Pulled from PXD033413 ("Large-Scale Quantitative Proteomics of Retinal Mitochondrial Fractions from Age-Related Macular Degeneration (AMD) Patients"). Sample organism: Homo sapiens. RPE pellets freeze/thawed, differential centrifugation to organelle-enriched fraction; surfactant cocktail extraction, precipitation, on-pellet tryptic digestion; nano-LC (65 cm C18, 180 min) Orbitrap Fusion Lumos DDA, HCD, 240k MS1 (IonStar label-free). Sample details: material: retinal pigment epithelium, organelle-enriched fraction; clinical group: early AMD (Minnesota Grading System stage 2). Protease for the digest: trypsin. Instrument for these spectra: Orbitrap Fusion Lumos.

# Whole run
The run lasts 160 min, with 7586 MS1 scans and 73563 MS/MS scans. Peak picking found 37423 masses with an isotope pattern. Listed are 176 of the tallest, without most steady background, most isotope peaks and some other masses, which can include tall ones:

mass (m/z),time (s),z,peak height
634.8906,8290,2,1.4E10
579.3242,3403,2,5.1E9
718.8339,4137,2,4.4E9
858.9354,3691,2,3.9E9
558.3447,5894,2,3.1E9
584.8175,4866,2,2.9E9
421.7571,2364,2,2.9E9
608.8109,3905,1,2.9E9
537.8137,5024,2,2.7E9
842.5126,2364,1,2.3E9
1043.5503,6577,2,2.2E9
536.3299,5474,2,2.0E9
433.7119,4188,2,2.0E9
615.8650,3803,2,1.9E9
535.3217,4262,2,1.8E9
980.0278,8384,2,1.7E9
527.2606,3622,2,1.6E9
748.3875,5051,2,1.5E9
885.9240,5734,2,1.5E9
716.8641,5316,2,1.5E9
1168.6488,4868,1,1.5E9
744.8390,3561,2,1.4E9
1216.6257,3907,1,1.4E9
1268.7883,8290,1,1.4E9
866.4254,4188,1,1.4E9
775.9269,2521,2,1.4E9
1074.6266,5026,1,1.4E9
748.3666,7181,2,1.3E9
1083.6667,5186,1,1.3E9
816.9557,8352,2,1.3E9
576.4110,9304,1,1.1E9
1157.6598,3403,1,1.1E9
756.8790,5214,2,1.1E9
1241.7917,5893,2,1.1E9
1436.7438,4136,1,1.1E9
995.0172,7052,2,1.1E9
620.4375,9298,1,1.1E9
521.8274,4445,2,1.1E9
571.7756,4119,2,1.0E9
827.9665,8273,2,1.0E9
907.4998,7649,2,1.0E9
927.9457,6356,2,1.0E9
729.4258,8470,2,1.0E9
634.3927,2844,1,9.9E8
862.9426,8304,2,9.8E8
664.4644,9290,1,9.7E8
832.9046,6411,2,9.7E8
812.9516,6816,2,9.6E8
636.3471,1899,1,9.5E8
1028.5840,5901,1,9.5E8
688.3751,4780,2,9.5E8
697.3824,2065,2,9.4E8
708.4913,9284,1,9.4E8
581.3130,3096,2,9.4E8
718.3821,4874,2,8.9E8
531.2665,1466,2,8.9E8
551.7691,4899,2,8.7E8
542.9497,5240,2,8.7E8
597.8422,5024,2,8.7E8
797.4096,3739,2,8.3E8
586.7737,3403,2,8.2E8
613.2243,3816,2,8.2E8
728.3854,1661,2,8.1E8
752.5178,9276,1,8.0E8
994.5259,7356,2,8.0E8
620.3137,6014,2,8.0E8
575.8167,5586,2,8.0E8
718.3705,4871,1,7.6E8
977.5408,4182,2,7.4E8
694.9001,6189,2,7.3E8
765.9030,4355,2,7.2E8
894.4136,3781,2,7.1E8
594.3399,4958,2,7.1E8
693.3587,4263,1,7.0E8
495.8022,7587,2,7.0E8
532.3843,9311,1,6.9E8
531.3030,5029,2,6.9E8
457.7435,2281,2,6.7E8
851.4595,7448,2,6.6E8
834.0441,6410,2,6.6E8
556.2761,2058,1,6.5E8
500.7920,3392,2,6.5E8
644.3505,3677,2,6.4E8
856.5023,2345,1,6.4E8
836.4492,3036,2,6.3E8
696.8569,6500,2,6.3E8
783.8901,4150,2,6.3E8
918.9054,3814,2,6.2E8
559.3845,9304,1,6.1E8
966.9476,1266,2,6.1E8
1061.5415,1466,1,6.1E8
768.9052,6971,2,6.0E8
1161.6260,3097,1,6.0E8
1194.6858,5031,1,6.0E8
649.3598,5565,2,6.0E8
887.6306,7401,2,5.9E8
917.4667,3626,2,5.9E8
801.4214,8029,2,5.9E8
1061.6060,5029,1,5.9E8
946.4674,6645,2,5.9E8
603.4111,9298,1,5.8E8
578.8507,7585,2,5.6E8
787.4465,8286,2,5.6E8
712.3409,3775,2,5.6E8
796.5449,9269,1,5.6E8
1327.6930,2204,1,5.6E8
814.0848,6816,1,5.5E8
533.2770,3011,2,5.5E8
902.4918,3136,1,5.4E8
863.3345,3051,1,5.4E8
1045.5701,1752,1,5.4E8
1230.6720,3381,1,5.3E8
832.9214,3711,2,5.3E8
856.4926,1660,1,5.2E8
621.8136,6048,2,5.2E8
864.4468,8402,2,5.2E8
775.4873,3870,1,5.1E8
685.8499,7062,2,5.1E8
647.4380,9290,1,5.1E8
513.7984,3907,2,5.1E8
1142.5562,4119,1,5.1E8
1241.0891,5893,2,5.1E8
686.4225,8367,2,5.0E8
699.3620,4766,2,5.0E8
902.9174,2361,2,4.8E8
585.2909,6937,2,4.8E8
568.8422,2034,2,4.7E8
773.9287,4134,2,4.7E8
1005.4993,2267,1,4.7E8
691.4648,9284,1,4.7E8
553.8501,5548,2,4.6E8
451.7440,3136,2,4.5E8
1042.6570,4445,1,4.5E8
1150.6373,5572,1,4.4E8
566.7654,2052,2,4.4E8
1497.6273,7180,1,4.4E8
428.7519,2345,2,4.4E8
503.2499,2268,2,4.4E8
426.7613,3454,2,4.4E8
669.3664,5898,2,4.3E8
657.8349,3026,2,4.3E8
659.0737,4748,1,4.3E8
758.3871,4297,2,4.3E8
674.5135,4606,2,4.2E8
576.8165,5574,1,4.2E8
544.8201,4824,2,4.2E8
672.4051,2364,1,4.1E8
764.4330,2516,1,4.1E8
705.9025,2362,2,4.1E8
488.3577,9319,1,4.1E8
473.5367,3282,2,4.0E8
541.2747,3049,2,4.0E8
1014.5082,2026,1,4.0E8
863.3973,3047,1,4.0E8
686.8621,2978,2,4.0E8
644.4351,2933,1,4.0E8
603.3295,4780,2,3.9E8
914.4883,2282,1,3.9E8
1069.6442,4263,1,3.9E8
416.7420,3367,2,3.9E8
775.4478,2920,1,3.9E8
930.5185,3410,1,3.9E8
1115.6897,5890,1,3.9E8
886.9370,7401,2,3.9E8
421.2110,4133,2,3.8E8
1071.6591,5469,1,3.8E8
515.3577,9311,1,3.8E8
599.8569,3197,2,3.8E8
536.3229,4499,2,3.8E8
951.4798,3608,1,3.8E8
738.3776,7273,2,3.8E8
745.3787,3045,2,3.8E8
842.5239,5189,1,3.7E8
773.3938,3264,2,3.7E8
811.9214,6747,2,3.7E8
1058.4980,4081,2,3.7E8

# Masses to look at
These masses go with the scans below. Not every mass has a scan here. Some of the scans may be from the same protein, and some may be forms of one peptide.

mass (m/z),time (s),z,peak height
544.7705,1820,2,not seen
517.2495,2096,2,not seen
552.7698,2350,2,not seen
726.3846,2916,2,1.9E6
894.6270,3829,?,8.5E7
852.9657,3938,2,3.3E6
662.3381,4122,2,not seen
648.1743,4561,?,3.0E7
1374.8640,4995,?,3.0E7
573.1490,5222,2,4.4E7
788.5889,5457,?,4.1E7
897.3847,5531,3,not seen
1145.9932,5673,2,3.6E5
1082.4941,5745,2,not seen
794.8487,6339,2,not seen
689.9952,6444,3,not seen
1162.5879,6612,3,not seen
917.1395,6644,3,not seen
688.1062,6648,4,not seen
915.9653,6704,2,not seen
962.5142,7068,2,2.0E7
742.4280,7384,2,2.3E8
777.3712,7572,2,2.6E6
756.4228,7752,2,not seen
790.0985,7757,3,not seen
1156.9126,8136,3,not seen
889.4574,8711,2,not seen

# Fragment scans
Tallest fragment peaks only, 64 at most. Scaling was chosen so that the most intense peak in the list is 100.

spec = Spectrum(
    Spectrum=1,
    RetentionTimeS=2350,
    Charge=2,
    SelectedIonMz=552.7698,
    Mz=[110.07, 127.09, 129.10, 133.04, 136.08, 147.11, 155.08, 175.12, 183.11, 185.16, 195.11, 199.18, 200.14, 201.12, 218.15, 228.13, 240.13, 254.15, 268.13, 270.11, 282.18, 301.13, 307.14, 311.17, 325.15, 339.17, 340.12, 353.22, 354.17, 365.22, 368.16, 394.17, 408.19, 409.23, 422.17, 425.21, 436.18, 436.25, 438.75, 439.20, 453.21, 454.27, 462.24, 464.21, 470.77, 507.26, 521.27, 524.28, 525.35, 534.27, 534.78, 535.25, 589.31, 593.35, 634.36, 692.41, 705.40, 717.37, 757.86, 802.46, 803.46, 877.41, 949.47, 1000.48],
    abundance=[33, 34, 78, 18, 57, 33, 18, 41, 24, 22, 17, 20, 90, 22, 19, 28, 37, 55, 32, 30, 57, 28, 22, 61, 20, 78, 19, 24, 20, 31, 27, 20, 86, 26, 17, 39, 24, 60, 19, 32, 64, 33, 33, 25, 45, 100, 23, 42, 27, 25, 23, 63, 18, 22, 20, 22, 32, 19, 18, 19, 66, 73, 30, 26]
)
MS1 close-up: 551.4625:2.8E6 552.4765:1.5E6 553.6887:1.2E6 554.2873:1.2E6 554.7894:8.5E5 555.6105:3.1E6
Fragment matches: y1-H2O = 129.10; imm(C(cam)) = 133.04; y1 = 147.11; a2 = 200.14; y2-NH3 = 201.12; y2 = 218.15; b2 = 228.13; y5 = 589.31; y6 = 717.37; y7 = 877.41
Match: NLC(cam)QELEAK - 90%

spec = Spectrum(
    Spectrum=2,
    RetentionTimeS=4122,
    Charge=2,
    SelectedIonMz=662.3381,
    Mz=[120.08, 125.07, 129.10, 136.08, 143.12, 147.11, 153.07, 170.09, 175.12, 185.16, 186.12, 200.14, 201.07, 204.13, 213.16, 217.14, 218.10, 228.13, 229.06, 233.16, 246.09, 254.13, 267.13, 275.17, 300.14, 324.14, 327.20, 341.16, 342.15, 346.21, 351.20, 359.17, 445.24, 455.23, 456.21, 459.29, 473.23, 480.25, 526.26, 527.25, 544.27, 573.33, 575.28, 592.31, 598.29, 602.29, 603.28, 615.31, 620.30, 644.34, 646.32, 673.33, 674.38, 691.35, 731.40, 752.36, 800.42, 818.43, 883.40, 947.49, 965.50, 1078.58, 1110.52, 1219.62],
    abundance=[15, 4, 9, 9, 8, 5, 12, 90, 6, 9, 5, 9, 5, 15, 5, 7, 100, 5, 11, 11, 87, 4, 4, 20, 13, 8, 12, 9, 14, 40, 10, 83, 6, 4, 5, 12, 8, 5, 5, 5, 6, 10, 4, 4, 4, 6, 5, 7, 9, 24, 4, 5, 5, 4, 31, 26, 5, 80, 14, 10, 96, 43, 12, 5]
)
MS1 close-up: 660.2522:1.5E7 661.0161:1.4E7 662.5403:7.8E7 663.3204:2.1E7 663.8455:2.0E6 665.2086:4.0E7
Fragment matches: imm(F) = 120.08; y1-H2O = 129.10; y1 = 147.11; y2-H2O = 186.12; int NI-CO = 200.14; y2 = 204.13; a2 = 218.10; int NI = 228.13; b2-NH3 = 229.06; b2 = 246.09; y3 = 275.17; b3-H2O = 341.16; b3-NH3 = 342.15; y4 = 346.21; b3 = 359.17; y5 = 459.29; y6 = 573.33; y7 = 674.38; y8 = 731.40; y9-H2O = 800.42; y9 = 818.43; y10-H2O = 947.49; y10 = 965.50; y11 = 1078.58
Match: NMLFSGTNIAAGK - 99%

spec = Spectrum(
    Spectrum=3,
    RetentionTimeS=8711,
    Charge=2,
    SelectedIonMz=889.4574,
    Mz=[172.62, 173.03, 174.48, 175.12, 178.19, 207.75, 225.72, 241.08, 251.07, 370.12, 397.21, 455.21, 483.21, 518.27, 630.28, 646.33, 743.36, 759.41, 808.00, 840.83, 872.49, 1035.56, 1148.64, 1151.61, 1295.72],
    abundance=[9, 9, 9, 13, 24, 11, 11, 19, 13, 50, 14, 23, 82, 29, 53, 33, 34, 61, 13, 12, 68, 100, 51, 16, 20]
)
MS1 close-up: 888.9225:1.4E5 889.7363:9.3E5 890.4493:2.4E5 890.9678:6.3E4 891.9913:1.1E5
Fragment matches: y1 = 175.12; b2 = 241.08; b3 = 370.12; a4 = 455.21; b4 = 483.21; y5 = 518.27; b5 = 630.28; y6 = 646.33; b6 = 743.36; y7 = 759.41; y8 = 872.49; y9 = 1035.56; y10 = 1148.64; y11 = 1295.72
Match: (pyro)-EEELFLYLLQSGQAR - 75%

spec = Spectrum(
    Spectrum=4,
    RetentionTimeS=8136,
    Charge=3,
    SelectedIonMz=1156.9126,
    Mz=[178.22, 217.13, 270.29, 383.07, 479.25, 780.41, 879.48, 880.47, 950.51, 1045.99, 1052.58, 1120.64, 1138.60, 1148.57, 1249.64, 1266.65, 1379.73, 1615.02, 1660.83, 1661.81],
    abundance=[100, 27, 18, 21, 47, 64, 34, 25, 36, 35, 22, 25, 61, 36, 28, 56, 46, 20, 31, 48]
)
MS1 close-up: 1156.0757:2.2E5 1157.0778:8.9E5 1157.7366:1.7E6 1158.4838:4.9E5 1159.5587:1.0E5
Fragment matches: y5 = 479.25; y8 = 780.41; y9 = 879.48; y10 = 950.51; y12 = 1138.60; y13-NH3 = 1249.64; y13 = 1266.65; y14 = 1379.73; b16 = 1660.83; b33(2+) = 1661.81
Match: (pyro)-QIPFPSGTPLHANSMVSENVIQSTAVTTVSSGTK - 90%

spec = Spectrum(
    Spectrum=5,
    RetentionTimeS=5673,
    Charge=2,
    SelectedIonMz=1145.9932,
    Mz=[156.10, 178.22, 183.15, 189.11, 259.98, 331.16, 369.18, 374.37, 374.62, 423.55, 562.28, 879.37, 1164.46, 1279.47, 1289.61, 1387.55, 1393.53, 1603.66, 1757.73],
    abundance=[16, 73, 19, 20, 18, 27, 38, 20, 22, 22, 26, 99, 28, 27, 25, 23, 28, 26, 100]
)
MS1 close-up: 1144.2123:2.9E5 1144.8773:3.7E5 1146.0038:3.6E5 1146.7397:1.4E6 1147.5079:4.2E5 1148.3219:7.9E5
Fragment matches: b4-H2O = 369.18; y4 = 562.28; y15(2+) = 879.37; y9 = 1164.46; y10 = 1279.47; y11 = 1393.53; y13 = 1603.66; y15 = 1757.73
Match: DLTGFPGPLNDQDN(deam)EDC(cam)INR - 70% / DLTGFPGPLNDQ(deam)DNEDC(cam)INR - 15%
Same sequence; the site is what is uncertain.

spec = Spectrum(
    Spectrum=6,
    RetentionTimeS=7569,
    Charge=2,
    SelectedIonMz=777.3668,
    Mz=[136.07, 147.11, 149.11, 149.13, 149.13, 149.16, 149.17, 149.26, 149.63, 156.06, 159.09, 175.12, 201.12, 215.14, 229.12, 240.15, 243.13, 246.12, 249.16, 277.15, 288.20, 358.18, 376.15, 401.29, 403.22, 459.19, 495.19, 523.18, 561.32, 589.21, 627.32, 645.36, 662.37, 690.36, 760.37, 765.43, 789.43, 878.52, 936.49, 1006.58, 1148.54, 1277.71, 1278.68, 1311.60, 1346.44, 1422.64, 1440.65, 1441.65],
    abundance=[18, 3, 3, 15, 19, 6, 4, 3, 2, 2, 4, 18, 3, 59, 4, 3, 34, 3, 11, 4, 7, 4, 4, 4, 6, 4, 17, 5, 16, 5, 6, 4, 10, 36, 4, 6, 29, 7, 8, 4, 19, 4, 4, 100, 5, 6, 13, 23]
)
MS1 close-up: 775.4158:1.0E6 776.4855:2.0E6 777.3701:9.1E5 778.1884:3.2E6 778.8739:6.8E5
Fragment matches: imm(Y) = 136.07; y1 = 175.12; a2 = 215.14; int VE = 229.12; b2 = 243.13; y2 = 288.20; y3 = 401.29; int D(-h2o)DFV = 459.19; int YD(-h2o)DF = 523.18; y4 = 561.32; y5 = 690.36; y6 = 789.43; y7 = 936.49; y9 = 1148.54; y10 = 1311.60; y11-H2O = 1422.64; y11 = 1440.65
Match: IEYD(-h2o)DFVEC(cam)LLR - 45% / IEYDD(-h2o)FVEC(cam)LLR - 45%
Same sequence; the site is what is uncertain.

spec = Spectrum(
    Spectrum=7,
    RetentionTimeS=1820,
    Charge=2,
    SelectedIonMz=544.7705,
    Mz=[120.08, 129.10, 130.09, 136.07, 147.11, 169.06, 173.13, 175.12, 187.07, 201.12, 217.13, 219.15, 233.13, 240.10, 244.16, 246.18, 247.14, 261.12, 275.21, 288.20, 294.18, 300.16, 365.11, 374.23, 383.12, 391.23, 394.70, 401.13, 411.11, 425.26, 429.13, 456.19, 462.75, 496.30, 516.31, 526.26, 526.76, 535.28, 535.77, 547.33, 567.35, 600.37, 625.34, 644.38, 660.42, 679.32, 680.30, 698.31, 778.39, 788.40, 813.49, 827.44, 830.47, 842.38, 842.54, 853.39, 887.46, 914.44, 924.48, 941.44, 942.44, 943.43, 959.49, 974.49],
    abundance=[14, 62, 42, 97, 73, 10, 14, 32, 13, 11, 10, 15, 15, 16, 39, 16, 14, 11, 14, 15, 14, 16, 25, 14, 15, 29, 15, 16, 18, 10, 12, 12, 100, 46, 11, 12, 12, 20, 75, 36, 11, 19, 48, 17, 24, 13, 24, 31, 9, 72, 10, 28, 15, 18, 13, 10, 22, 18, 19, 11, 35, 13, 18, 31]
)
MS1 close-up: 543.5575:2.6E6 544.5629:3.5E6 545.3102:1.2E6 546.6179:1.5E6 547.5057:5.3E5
Fragment matches: imm(F) = 120.08; y1-H2O = 129.10; y1-NH3 = 130.09; y1 = 147.11; y2 = 294.18; y6(2+) = 374.23; y3 = 391.23; a4 = 401.13; b4-H2O = 411.11; b4 = 429.13; precursor-H2O(2+) = 535.77; y4 = 547.33; y5 = 660.42; b6-H2O = 680.30; b6 = 698.31; y7-NH3 = 827.44; a8 = 914.44; b8 = 942.44; y8 = 959.49
Match: EDD(-h2o)SIRPFK - 70% / ED(-h2o)DSIRPFK - 20%
Same sequence; the site is what is uncertain.

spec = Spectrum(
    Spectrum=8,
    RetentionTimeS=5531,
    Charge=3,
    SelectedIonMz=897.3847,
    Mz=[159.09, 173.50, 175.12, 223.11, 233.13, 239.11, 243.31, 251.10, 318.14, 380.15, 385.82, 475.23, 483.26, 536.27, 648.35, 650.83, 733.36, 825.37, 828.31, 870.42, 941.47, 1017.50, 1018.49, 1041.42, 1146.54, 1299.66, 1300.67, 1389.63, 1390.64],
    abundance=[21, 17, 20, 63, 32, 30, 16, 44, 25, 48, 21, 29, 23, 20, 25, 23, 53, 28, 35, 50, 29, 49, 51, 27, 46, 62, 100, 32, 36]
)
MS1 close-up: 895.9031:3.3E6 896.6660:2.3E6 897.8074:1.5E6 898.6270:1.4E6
Fragment matches: imm(W) = 159.09; y1 = 175.12; b2 = 239.11; int GPY = 318.14; y7 = 733.36; y14(2+) = 825.37; y8 = 870.42; y9 = 1017.50; b10 = 1041.42; y10 = 1146.54; y12 = 1389.63; y12 isotope = 1390.64
Match: HTC(cam)EQGDGVGPYGWEFHD(-h2o)GLSFGR - 30% / HTC(cam)EQGDGVGPYGWEFHDGLS(-h2o)FGR - 10%
Same sequence; the site is what is uncertain.

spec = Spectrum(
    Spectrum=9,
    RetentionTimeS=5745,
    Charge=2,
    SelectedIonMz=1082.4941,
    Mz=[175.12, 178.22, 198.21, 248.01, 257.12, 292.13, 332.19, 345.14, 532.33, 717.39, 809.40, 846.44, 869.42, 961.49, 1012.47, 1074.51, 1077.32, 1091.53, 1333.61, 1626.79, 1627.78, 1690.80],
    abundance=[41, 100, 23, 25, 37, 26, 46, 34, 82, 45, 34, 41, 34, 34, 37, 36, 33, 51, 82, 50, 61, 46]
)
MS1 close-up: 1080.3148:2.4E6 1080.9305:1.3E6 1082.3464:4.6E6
Fragment matches: y1 = 175.12; int QQ = 257.12; b3 = 345.14; y4 = 532.33; y6 = 717.39; y7 = 846.44; y8 = 961.49; y11 = 1333.61; y14-CH4SO = 1626.79; y14 = 1690.80
Match: SEQQPLM(ox)GWEDEGQPFIR isolated at M+1 - 85%

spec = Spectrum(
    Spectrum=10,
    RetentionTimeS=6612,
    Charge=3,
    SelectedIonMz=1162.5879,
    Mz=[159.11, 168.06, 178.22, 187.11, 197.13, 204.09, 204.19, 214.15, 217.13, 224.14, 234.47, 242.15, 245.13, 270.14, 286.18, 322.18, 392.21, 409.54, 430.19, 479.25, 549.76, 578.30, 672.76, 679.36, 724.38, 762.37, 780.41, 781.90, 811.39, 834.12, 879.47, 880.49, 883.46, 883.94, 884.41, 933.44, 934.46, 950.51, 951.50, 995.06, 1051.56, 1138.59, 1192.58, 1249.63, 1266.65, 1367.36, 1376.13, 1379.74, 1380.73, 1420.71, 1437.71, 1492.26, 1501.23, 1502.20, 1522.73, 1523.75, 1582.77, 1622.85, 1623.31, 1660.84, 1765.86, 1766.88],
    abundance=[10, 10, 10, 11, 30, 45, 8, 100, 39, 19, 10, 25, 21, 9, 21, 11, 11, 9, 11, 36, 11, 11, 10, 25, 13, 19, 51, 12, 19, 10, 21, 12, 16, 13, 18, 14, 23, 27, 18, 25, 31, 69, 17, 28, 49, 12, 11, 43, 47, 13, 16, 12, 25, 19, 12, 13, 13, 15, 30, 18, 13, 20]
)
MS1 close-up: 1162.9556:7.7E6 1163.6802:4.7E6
Compared with scan 4, the neutral mass is about 17.03 Da heavier. Shared peaks include scan 4's y5, y8, y9, y10, y12, y13 and y14.
Fragment matches: int VS-CO = 159.11; int VS = 187.11; a2 = 214.15; int PF-CO = 217.13; b2-H2O = 224.14; b2 = 242.15; int PF = 245.13; b3-NH3 = 322.18; y4 = 392.21; int VSEN = 430.19; y5 = 479.25; y7 = 679.36; y8 = 780.41; b8-NH3 = 811.39; y9 = 879.47; y10 = 950.51; y11 = 1051.56; y12 = 1138.59; y13-NH3 = 1249.63; y13 = 1266.65; y14 = 1379.74; b31-NH3(2+) = 1582.77
Match: QIPFPSGTPLHANSMVSENVIQSTAVTTVSSGTK - 90%

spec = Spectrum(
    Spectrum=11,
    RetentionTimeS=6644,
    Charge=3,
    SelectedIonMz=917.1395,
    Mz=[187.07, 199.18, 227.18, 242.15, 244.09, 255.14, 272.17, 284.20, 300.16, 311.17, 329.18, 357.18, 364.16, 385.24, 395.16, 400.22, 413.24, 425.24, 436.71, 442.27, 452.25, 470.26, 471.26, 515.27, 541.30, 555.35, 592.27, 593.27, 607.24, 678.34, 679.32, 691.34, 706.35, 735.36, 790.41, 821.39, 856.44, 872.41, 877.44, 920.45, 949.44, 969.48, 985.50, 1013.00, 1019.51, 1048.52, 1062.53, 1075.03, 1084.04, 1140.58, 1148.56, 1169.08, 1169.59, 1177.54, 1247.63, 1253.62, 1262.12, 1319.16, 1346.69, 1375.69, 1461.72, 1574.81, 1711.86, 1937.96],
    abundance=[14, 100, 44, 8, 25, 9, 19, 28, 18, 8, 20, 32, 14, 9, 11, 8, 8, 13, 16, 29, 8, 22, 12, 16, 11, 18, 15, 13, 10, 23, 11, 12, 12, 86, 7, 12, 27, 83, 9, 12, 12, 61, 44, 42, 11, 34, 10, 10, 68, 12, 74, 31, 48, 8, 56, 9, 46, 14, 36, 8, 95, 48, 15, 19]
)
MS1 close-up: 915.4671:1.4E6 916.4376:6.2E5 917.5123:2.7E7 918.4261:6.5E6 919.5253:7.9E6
Fragment matches: int GE = 187.07; a2 = 199.18; b2 = 227.18; int GIA = 242.15; int GEG = 244.09; y2-NH3 = 255.14; y2 = 272.17; b3 = 284.20; int LGE = 300.16; int LGEG = 357.18; int PEH = 364.16; a4 = 385.24; b4 = 413.24; y7(2+) = 436.71; a5 = 442.27; b5-H2O = 452.25; b5 = 470.26; y4 = 515.27; int PEHID = 592.27; int PEHIDV = 691.34; y6 = 735.36; y14(2+) = 856.44; y7 = 872.41; y16(2+) = 969.48; y8 = 985.50; y17(2+) = 1013.00; y18(2+) = 1048.52; y19-H2O(2+) = 1075.03; y19(2+) = 1084.04; y20(2+) = 1140.58; y9 = 1148.56; y21(2+) = 1169.08; y21(2+) isotope = 1169.59; y10 = 1247.63; y23(2+) = 1262.12; y11 = 1346.69; y12 = 1461.72; y13 = 1574.81; y14 = 1711.86; y16 = 1937.96
Match: ILGEGIAASPEHIDVVYLHGYGWPR - 99%

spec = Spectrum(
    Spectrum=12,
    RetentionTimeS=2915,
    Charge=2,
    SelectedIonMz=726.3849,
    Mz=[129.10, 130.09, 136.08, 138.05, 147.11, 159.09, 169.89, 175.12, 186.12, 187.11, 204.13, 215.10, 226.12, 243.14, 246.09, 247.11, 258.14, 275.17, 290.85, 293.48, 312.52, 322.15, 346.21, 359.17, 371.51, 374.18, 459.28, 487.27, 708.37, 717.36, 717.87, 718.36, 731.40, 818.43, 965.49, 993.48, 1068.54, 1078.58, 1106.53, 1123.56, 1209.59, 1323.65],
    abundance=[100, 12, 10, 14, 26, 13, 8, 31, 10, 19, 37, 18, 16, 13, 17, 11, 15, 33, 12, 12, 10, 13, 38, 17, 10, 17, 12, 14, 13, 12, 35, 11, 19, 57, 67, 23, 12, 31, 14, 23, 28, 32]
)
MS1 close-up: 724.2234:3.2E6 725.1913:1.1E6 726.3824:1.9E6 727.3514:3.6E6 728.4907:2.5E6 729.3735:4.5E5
Relative to scan 2, this peptide measures about 128.09 Da heavier. The peaks in common include scan 2's y2, y3, y4, y5, y8, y9, y10 and y11. Shifted by that mass: that scan's b2 to 374.18 (b3 here), b3 to 487.27 (b4 here).
Fragment matches: y1-H2O = 129.10; y1-NH3 = 130.09; y1 = 147.11; y2-H2O = 186.12; y2-NH3 = 187.11; y2 = 204.13; b2-NH3 = 226.12; b2 = 243.14; int NM = 246.09; y3-NH3 = 258.14; y3 = 275.17; y4 = 346.21; int NML = 359.17; b3 = 374.18; y5 = 459.28; b4 = 487.27; precursor-NH3(2+) = 717.87; y8 = 731.40; y9 = 818.43; y10 = 965.49; b9 = 993.48; y11 = 1078.58; y13 = 1323.65
Match: KNMLFSGTNIAAGK - 99%

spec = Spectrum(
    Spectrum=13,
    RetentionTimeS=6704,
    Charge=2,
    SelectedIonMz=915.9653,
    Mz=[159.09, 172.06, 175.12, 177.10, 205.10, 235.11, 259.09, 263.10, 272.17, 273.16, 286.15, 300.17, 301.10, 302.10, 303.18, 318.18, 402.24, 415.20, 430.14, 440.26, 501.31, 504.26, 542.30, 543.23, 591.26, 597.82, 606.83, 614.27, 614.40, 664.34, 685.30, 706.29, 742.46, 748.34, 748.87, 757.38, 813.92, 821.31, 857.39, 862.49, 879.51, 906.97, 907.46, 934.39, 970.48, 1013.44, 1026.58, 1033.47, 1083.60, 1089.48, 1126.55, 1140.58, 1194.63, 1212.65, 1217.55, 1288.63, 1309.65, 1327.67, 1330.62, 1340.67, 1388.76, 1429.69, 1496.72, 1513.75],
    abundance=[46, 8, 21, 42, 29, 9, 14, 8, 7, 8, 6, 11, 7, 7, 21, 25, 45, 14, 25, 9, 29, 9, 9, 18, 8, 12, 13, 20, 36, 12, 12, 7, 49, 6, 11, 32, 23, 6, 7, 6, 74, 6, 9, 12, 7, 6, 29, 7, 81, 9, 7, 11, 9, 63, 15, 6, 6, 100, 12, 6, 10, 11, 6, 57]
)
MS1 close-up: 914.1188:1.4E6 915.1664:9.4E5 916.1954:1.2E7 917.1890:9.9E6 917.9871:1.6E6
Fragment matches: imm(W) = 159.09; y1 = 175.12; a2 = 177.10; b2 = 205.10; y2-NH3 = 286.15; b3-H2O = 300.17; y2 = 303.18; b3 = 318.18; y3 = 402.24; int LWD = 415.20; y7(2+) = 440.26; y4 = 501.31; b4 = 504.26; y9(2+) = 542.30; y10-H2O(2+) = 597.82; y10(2+) = 606.83; y5 = 614.40; y11(2+) = 664.34; y6 = 742.46; y12-NH3(2+) = 748.87; y12(2+) = 757.38; y13(2+) = 813.92; y7-NH3 = 862.49; y7 = 879.51; precursor-H2O(2+) = 906.97; precursor-NH3(2+) = 907.46; y8 = 1026.58; y9 = 1083.60; b9 = 1089.48; y10-H2O = 1194.63; y10 = 1212.65; y11-H2O = 1309.65; y11 = 1327.67; b11 = 1330.62; b12 = 1429.69; y12-NH3 = 1496.72; y12 = 1513.75
Match: GFLWDEGFHQLVVQR - 99%

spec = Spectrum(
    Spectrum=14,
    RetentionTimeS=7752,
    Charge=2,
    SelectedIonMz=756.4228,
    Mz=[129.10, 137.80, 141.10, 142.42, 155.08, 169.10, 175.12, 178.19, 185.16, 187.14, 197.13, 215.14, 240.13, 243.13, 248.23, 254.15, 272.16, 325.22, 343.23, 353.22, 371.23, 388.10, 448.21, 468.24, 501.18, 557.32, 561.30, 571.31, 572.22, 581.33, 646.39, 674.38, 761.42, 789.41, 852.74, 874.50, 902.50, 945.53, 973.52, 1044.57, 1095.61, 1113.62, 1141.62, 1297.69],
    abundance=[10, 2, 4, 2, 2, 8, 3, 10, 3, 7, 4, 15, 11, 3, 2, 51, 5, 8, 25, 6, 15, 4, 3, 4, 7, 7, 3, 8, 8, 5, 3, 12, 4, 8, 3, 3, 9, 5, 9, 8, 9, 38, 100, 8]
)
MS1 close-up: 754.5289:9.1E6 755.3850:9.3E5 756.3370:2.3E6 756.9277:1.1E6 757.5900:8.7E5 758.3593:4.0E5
Fragment matches: int PA-CO = 141.10; int PA = 169.10; y1 = 175.12; a2 = 187.14; b2-H2O = 197.13; b2 = 215.14; int PAA = 240.13; b3-H2O = 254.15; b3 = 272.16; a4 = 343.23; b4-H2O = 353.22; b4 = 371.23; y4 = 448.21; int PAALD = 468.24; y5 = 561.30; y11(2+) = 571.31; int PAALDL = 581.33; y6 = 674.38; y7 = 789.41; y8 = 902.50; y9 = 973.52; y10 = 1044.57; y11 = 1141.62
Match: LTGVPAALDLITS(fo)GR - 65% / LTGVPAALDLIT(fo)SGR - 25%
Same sequence; the site is what is uncertain.

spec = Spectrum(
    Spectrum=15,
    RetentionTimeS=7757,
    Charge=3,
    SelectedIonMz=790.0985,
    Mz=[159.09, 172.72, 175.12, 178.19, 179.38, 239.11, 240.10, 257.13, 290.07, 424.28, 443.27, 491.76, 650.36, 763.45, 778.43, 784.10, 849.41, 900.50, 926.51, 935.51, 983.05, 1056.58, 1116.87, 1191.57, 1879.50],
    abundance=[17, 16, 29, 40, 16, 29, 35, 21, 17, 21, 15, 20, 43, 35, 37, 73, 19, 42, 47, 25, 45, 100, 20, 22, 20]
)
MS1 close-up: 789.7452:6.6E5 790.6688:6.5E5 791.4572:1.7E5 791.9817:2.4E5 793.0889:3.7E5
Fragment matches: y1 = 175.12; b2-H2O = 239.11; b2-NH3 = 240.10; b2 = 257.13; y5 = 650.36; y6 = 763.45; precursor-H2O(3+) = 784.10; y7 = 900.50; y15(2+) = 926.51; y16(2+) = 983.05; y17(2+) = 1056.58
Match: QQFLTLRPDQQLHIFNTLR - 90%

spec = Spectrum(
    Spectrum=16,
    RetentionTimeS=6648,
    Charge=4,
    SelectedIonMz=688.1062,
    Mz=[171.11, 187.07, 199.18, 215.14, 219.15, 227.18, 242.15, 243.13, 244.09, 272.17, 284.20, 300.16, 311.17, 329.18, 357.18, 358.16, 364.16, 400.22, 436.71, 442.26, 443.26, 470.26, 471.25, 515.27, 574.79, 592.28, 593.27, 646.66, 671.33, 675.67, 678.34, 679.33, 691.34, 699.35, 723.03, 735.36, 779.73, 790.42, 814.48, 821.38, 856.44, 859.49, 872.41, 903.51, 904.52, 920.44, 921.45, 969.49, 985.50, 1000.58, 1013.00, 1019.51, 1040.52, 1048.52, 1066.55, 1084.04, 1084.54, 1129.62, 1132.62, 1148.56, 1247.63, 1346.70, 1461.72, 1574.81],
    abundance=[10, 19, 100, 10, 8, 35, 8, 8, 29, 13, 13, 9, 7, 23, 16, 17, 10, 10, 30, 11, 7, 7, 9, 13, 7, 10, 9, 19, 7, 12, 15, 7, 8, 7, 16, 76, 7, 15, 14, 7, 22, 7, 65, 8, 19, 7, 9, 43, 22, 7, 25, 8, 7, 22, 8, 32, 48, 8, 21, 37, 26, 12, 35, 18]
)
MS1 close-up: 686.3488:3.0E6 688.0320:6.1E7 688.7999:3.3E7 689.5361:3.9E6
The same neutral mass as scan 11, at another charge and at about the same time. Recurring here: that scan's y11, y12, y13, y14(2+), y16(2+), y17(2+), y18(2+) and y19(2+).
Fragment matches: int LG = 171.11; int GE = 187.07; a2 = 199.18; b2 = 227.18; int GIA = 242.15; int GEG = 244.09; y2 = 272.17; b3 = 284.20; int LGE = 300.16; int LGEG = 357.18; int PEH = 364.16; y7(2+) = 436.71; a5 = 442.26; b5 = 470.26; y4 = 515.27; y9(2+) = 574.79; int PEHID = 592.28; y16(3+) = 646.66; y17(3+) = 675.67; y5 = 678.34; int PEHIDV = 691.34; y18(3+) = 699.35; y19(3+) = 723.03; y6 = 735.36; y21(3+) = 779.73; y14(2+) = 856.44; y7 = 872.41; y16(2+) = 969.49; y8 = 985.50; y17(2+) = 1013.00; y18(2+) = 1048.52; y19(2+) = 1084.04; y19(2+) isotope = 1084.54; y9 = 1148.56; y10 = 1247.63; y11 = 1346.70; y12 = 1461.72; y13 = 1574.81
Match: ILGEGIAASPEHIDVVYLHGYGWPR - 99%

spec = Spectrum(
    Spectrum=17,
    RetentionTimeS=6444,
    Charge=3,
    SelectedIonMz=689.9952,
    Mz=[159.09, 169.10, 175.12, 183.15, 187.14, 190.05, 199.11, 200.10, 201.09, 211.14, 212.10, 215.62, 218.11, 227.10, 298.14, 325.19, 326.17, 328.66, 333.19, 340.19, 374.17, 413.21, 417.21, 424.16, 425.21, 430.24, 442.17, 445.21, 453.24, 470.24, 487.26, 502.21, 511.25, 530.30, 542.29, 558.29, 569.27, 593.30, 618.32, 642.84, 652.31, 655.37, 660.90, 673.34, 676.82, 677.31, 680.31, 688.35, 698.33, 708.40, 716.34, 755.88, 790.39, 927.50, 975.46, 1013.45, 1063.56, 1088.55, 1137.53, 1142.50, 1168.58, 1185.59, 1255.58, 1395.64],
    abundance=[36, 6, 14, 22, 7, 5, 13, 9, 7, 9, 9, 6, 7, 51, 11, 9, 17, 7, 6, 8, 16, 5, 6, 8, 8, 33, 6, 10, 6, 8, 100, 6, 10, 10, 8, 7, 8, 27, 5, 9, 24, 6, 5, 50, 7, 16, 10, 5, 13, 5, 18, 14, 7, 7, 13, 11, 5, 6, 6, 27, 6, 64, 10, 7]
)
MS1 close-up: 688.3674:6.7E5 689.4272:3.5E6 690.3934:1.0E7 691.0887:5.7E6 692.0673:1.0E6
Fragment matches: imm(W) = 159.09; y1 = 175.12; int LP-CO = 183.15; int LP = 211.14; int GPG = 212.10; y4(2+) = 215.62; b2-NH3 = 227.10; y6-NH3(2+) = 328.66; y3 = 333.19; int PLE = 340.19; y4-NH3 = 413.21; y4 = 430.24; y5-NH3 = 470.24; y5 = 487.26; b4 = 502.21; y6 = 673.34; y12(2+) = 676.82; a6 = 688.35; b6 = 716.34; y9 = 1013.45; y10 = 1142.50; y11 = 1255.58; b12 = 1395.64
Match: DKEETLPLED(-h2o)GWWGPGTR - 85%

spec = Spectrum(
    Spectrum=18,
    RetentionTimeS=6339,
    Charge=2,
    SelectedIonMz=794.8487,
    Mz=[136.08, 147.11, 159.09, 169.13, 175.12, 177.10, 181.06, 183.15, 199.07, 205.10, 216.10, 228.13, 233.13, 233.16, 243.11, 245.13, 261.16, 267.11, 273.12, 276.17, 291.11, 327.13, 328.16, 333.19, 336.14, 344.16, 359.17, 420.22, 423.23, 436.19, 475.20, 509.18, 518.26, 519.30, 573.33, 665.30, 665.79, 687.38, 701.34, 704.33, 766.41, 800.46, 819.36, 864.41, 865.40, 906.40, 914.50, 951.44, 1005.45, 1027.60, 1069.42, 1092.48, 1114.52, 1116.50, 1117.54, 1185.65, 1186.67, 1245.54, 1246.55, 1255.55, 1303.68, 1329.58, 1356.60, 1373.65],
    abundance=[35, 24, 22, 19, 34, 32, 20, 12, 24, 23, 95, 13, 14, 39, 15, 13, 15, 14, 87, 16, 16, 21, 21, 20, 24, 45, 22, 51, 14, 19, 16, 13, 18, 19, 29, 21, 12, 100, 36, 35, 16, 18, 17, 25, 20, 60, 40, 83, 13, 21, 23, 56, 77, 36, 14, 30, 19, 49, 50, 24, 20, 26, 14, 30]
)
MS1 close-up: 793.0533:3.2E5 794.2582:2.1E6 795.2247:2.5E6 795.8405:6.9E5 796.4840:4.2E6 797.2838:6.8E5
Fragment matches: imm(Y) = 136.08; y1 = 175.12; b2-NH3 = 199.07; b2 = 216.10; y2 = 276.17; b3-NH3 = 327.13; b3 = 344.16; y3 = 423.23; b4 = 475.20; y5 = 701.34; y6 = 864.41; y7 = 951.44; y8 = 1114.52; y9 = 1245.54; y9 isotope = 1246.55
Match: TNQMYSYFMFTR - 99%
Another precursor seems to contribute: GFMYWSDWGDQAK (2+), giving y1 = 147.11; b2 = 205.10; b3 = 336.14; y5 = 518.26; y6 = 704.33; y7 = 819.36; y8 = 906.40; y9 = 1092.48

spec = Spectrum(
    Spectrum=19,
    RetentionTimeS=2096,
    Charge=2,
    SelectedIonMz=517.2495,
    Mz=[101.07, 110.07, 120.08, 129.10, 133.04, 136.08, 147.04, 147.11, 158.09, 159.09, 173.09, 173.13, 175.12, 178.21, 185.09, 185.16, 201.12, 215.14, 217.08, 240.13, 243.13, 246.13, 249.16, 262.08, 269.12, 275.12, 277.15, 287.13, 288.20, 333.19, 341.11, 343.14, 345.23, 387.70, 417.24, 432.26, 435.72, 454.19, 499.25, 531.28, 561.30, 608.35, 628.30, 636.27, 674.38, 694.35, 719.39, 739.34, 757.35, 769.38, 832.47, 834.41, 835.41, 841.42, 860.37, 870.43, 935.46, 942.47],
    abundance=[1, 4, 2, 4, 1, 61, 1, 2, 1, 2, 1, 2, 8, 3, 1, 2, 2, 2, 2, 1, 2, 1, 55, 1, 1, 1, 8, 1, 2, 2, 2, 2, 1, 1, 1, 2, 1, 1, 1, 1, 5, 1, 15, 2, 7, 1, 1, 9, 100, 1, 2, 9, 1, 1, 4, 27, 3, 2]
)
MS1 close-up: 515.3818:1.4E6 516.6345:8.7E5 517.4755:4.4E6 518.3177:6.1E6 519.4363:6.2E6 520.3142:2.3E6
Fragment matches: imm(Y) = 136.08; y1-NH3 = 158.09; y1 = 175.12; int LE-CO = 215.14; int LE = 243.13; a2 = 249.16; b2 = 277.15; y2-NH3 = 287.13; int ED(-h2o)GG = 341.11; y3 = 417.24; y8(2+) = 435.72; y5 = 531.28; y6 = 628.30; y7-H2O = 739.34; y7 = 757.35; y8 = 870.43
Match: YLED(-h2o)GGLER - 90%

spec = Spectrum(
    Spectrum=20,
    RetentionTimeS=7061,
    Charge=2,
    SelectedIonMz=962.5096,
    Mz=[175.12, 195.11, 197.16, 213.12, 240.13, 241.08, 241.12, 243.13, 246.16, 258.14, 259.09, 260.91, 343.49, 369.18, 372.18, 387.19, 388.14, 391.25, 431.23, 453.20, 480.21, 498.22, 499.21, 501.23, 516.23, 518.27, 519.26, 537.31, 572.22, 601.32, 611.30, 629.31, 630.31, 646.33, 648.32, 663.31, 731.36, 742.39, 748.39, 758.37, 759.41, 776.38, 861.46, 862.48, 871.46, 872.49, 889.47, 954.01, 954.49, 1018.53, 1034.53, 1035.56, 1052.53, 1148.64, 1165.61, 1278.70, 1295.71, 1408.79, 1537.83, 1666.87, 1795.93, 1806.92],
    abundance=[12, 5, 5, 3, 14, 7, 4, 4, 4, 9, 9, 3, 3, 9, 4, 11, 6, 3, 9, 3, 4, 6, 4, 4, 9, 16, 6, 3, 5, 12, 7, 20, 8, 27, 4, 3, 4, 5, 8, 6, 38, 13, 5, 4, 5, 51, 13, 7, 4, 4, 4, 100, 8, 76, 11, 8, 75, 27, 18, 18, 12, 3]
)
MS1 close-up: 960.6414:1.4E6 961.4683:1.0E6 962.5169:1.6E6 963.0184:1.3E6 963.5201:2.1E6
Fragment matches: y1 = 175.12; b2-H2O = 240.13; int EE-H2O = 241.08; b2-NH3 = 241.12; int EL = 243.13; y2 = 246.16; b2 = 258.14; int EE = 259.09; b3-H2O = 369.18; int EEL = 372.18; b3 = 387.19; y4 = 431.23; b4-H2O = 498.22; b4-NH3 = 499.21; b4 = 516.23; y5 = 518.27; int LFLY = 537.31; a5 = 601.32; b5-H2O = 611.30; b5 = 629.31; y6 = 646.33; y7-NH3 = 742.39; a6 = 748.39; b6-H2O = 758.37; y7 = 759.41; b6 = 776.38; b7-H2O = 871.46; y8 = 872.49; b7 = 889.47; y9-NH3 = 1018.53; y9 = 1035.56; b8 = 1052.53; y10 = 1148.64; b9 = 1165.61; b10 = 1278.70; y11 = 1295.71; y12 = 1408.79; y13 = 1537.83; y14 = 1666.87; y15 = 1795.93
Match: KEEELFLYLLQSGQAR - 99%

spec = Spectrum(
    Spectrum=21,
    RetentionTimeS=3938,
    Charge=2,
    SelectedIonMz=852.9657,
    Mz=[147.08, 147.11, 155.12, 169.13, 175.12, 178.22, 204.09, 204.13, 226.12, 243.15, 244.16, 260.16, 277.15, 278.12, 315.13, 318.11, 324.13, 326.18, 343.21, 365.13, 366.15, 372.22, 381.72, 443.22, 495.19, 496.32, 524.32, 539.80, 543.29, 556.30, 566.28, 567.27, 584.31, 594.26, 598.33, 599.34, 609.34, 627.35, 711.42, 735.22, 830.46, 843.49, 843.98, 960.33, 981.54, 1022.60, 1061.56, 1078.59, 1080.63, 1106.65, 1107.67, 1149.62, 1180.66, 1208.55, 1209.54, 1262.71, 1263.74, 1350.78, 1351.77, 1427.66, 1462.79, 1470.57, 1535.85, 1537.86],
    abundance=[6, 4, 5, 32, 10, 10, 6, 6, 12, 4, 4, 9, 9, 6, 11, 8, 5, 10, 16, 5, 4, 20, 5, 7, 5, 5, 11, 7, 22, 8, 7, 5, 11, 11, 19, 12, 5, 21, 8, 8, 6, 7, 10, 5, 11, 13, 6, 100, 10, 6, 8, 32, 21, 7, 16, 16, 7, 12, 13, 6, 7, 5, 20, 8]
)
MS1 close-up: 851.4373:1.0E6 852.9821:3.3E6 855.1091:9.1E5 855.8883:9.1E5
Fragment matches: y1 = 175.12; b2-NH3 = 226.12; b2 = 243.15; int NEA = 315.13; y3-NH3 = 326.18; y3 = 343.21; b4 = 443.22; b10(2+) = 524.32; y10(2+) = 539.80; y5 = 543.29; b5 = 556.30; b6-H2O = 609.34; b6 = 627.35; y9 = 981.54; y10-NH3 = 1061.56; y10 = 1078.59; y11 = 1149.62; y12 = 1262.71; y14 = 1462.79
Match: KNEALAPPLLDAEPAR - 99%

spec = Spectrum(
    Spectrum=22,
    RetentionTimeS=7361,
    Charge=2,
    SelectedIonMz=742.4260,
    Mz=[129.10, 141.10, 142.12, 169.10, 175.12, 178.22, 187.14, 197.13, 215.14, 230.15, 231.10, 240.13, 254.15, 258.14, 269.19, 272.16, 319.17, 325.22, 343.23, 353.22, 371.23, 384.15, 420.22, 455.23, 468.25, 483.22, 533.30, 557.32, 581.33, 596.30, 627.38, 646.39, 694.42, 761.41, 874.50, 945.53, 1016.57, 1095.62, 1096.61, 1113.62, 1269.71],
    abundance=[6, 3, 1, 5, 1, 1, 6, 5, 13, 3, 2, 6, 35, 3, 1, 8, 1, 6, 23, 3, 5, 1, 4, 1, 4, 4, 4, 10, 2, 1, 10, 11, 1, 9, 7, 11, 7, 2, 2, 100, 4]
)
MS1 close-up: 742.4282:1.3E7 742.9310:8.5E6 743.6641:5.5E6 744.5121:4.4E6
Fragment matches: int PA-CO = 141.10; int PA = 169.10; y1 = 175.12; a2 = 187.14; b2-H2O = 197.13; b2 = 215.14; int PAA = 240.13; b3-H2O = 254.15; int TGV = 258.14; b3 = 272.16; y3 = 319.17; a4 = 343.23; b4-H2O = 353.22; b4 = 371.23; y4 = 420.22; int PAALD = 468.25; y5 = 533.30; y11(2+) = 557.32; int PAALDL = 581.33; y6 = 646.39; y7 = 761.41; y8 = 874.50; y9 = 945.53; y10 = 1016.57; y11-H2O = 1095.62; y11-NH3 = 1096.61; y11 = 1113.62; y13 = 1269.71
Match: LTGVPAALDLITSGR - 99%

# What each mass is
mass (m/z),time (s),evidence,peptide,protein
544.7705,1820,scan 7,EDD(-h2o)SIRPFK (site uncertain),EPHX1
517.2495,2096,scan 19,YLED(-h2o)GGLER,EPHX1
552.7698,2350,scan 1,NLC(cam)QELEAK,ARHGAP18
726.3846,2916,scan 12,KNMLFSGTNIAAGK,ATP2A2 (or a close relative)
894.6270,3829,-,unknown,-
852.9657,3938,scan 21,KNEALAPPLLDAEPAR,MGAT2
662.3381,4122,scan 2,NMLFSGTNIAAGK,ATP2A2 (or a close relative)
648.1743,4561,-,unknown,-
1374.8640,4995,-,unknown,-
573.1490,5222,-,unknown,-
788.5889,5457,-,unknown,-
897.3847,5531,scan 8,HTC(cam)EQGDGVGPYGWEFHD(-h2o)GLSFGR (only a guess),"MOGS, if the peptide is right"
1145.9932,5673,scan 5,DLTGFPGPLNDQDN(deam)EDC(cam)INR (site uncertain),A2M
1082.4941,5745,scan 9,SEQQPLM(ox)GWEDEGQPFIR isolated at M+1,SLC24A5
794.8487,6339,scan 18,TNQMYSYFMFTR,NDUFAF1
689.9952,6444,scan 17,DKEETLPLED(-h2o)GWWGPGTR,EPHX1
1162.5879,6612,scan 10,QIPFPSGTPLHANSMVSENVIQSTAVTTVSSGTK,AIMP1
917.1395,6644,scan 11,ILGEGIAASPEHIDVVYLHGYGWPR,EHHADH
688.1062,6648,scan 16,ILGEGIAASPEHIDVVYLHGYGWPR,EHHADH
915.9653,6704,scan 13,GFLWDEGFHQLVVQR,MOGS
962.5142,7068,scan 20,KEEELFLYLLQSGQAR,EHHADH
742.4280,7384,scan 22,LTGVPAALDLITSGR,EHHADH
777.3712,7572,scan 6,IEYD(-h2o)DFVEC(cam)LLR (site uncertain),NDUFS5
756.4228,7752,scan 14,LTGVPAALDLITS(fo)GR (site uncertain),EHHADH
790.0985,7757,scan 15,QQFLTLRPDQQLHIFNTLR,CDS2
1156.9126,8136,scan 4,(pyro)-QIPFPSGTPLHANSMVSENVIQSTAVTTVSSGTK,AIMP1
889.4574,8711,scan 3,(pyro)-EEELFLYLLQSGQAR (uncertain),"EHHADH, if the peptide is right"

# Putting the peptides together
- Scans 2 and 12: 2 peptides of Sarcoplasmic/endoplasmic reticulum calcium ATPase 2 (ATP2A2, P16615). These scans cover residues 205-218 of its 1042 residues. Each could also come from a close relative.
- Scans 7, 17 and 19: 3 peptides of Epoxide hydrolase 1 (EPHX1, P07099). These scans cover residues 22-39, 44-52 and 339-347 of its 455 residues.
- Scans 11, 14, 16, 20 and 22: 3 peptides of Peroxisomal bifunctional enzyme (EHHADH, Q08426). These scans cover residues 142-156, 251-266 and 634-658 of its 723 residues. Scan 3 may belong here too.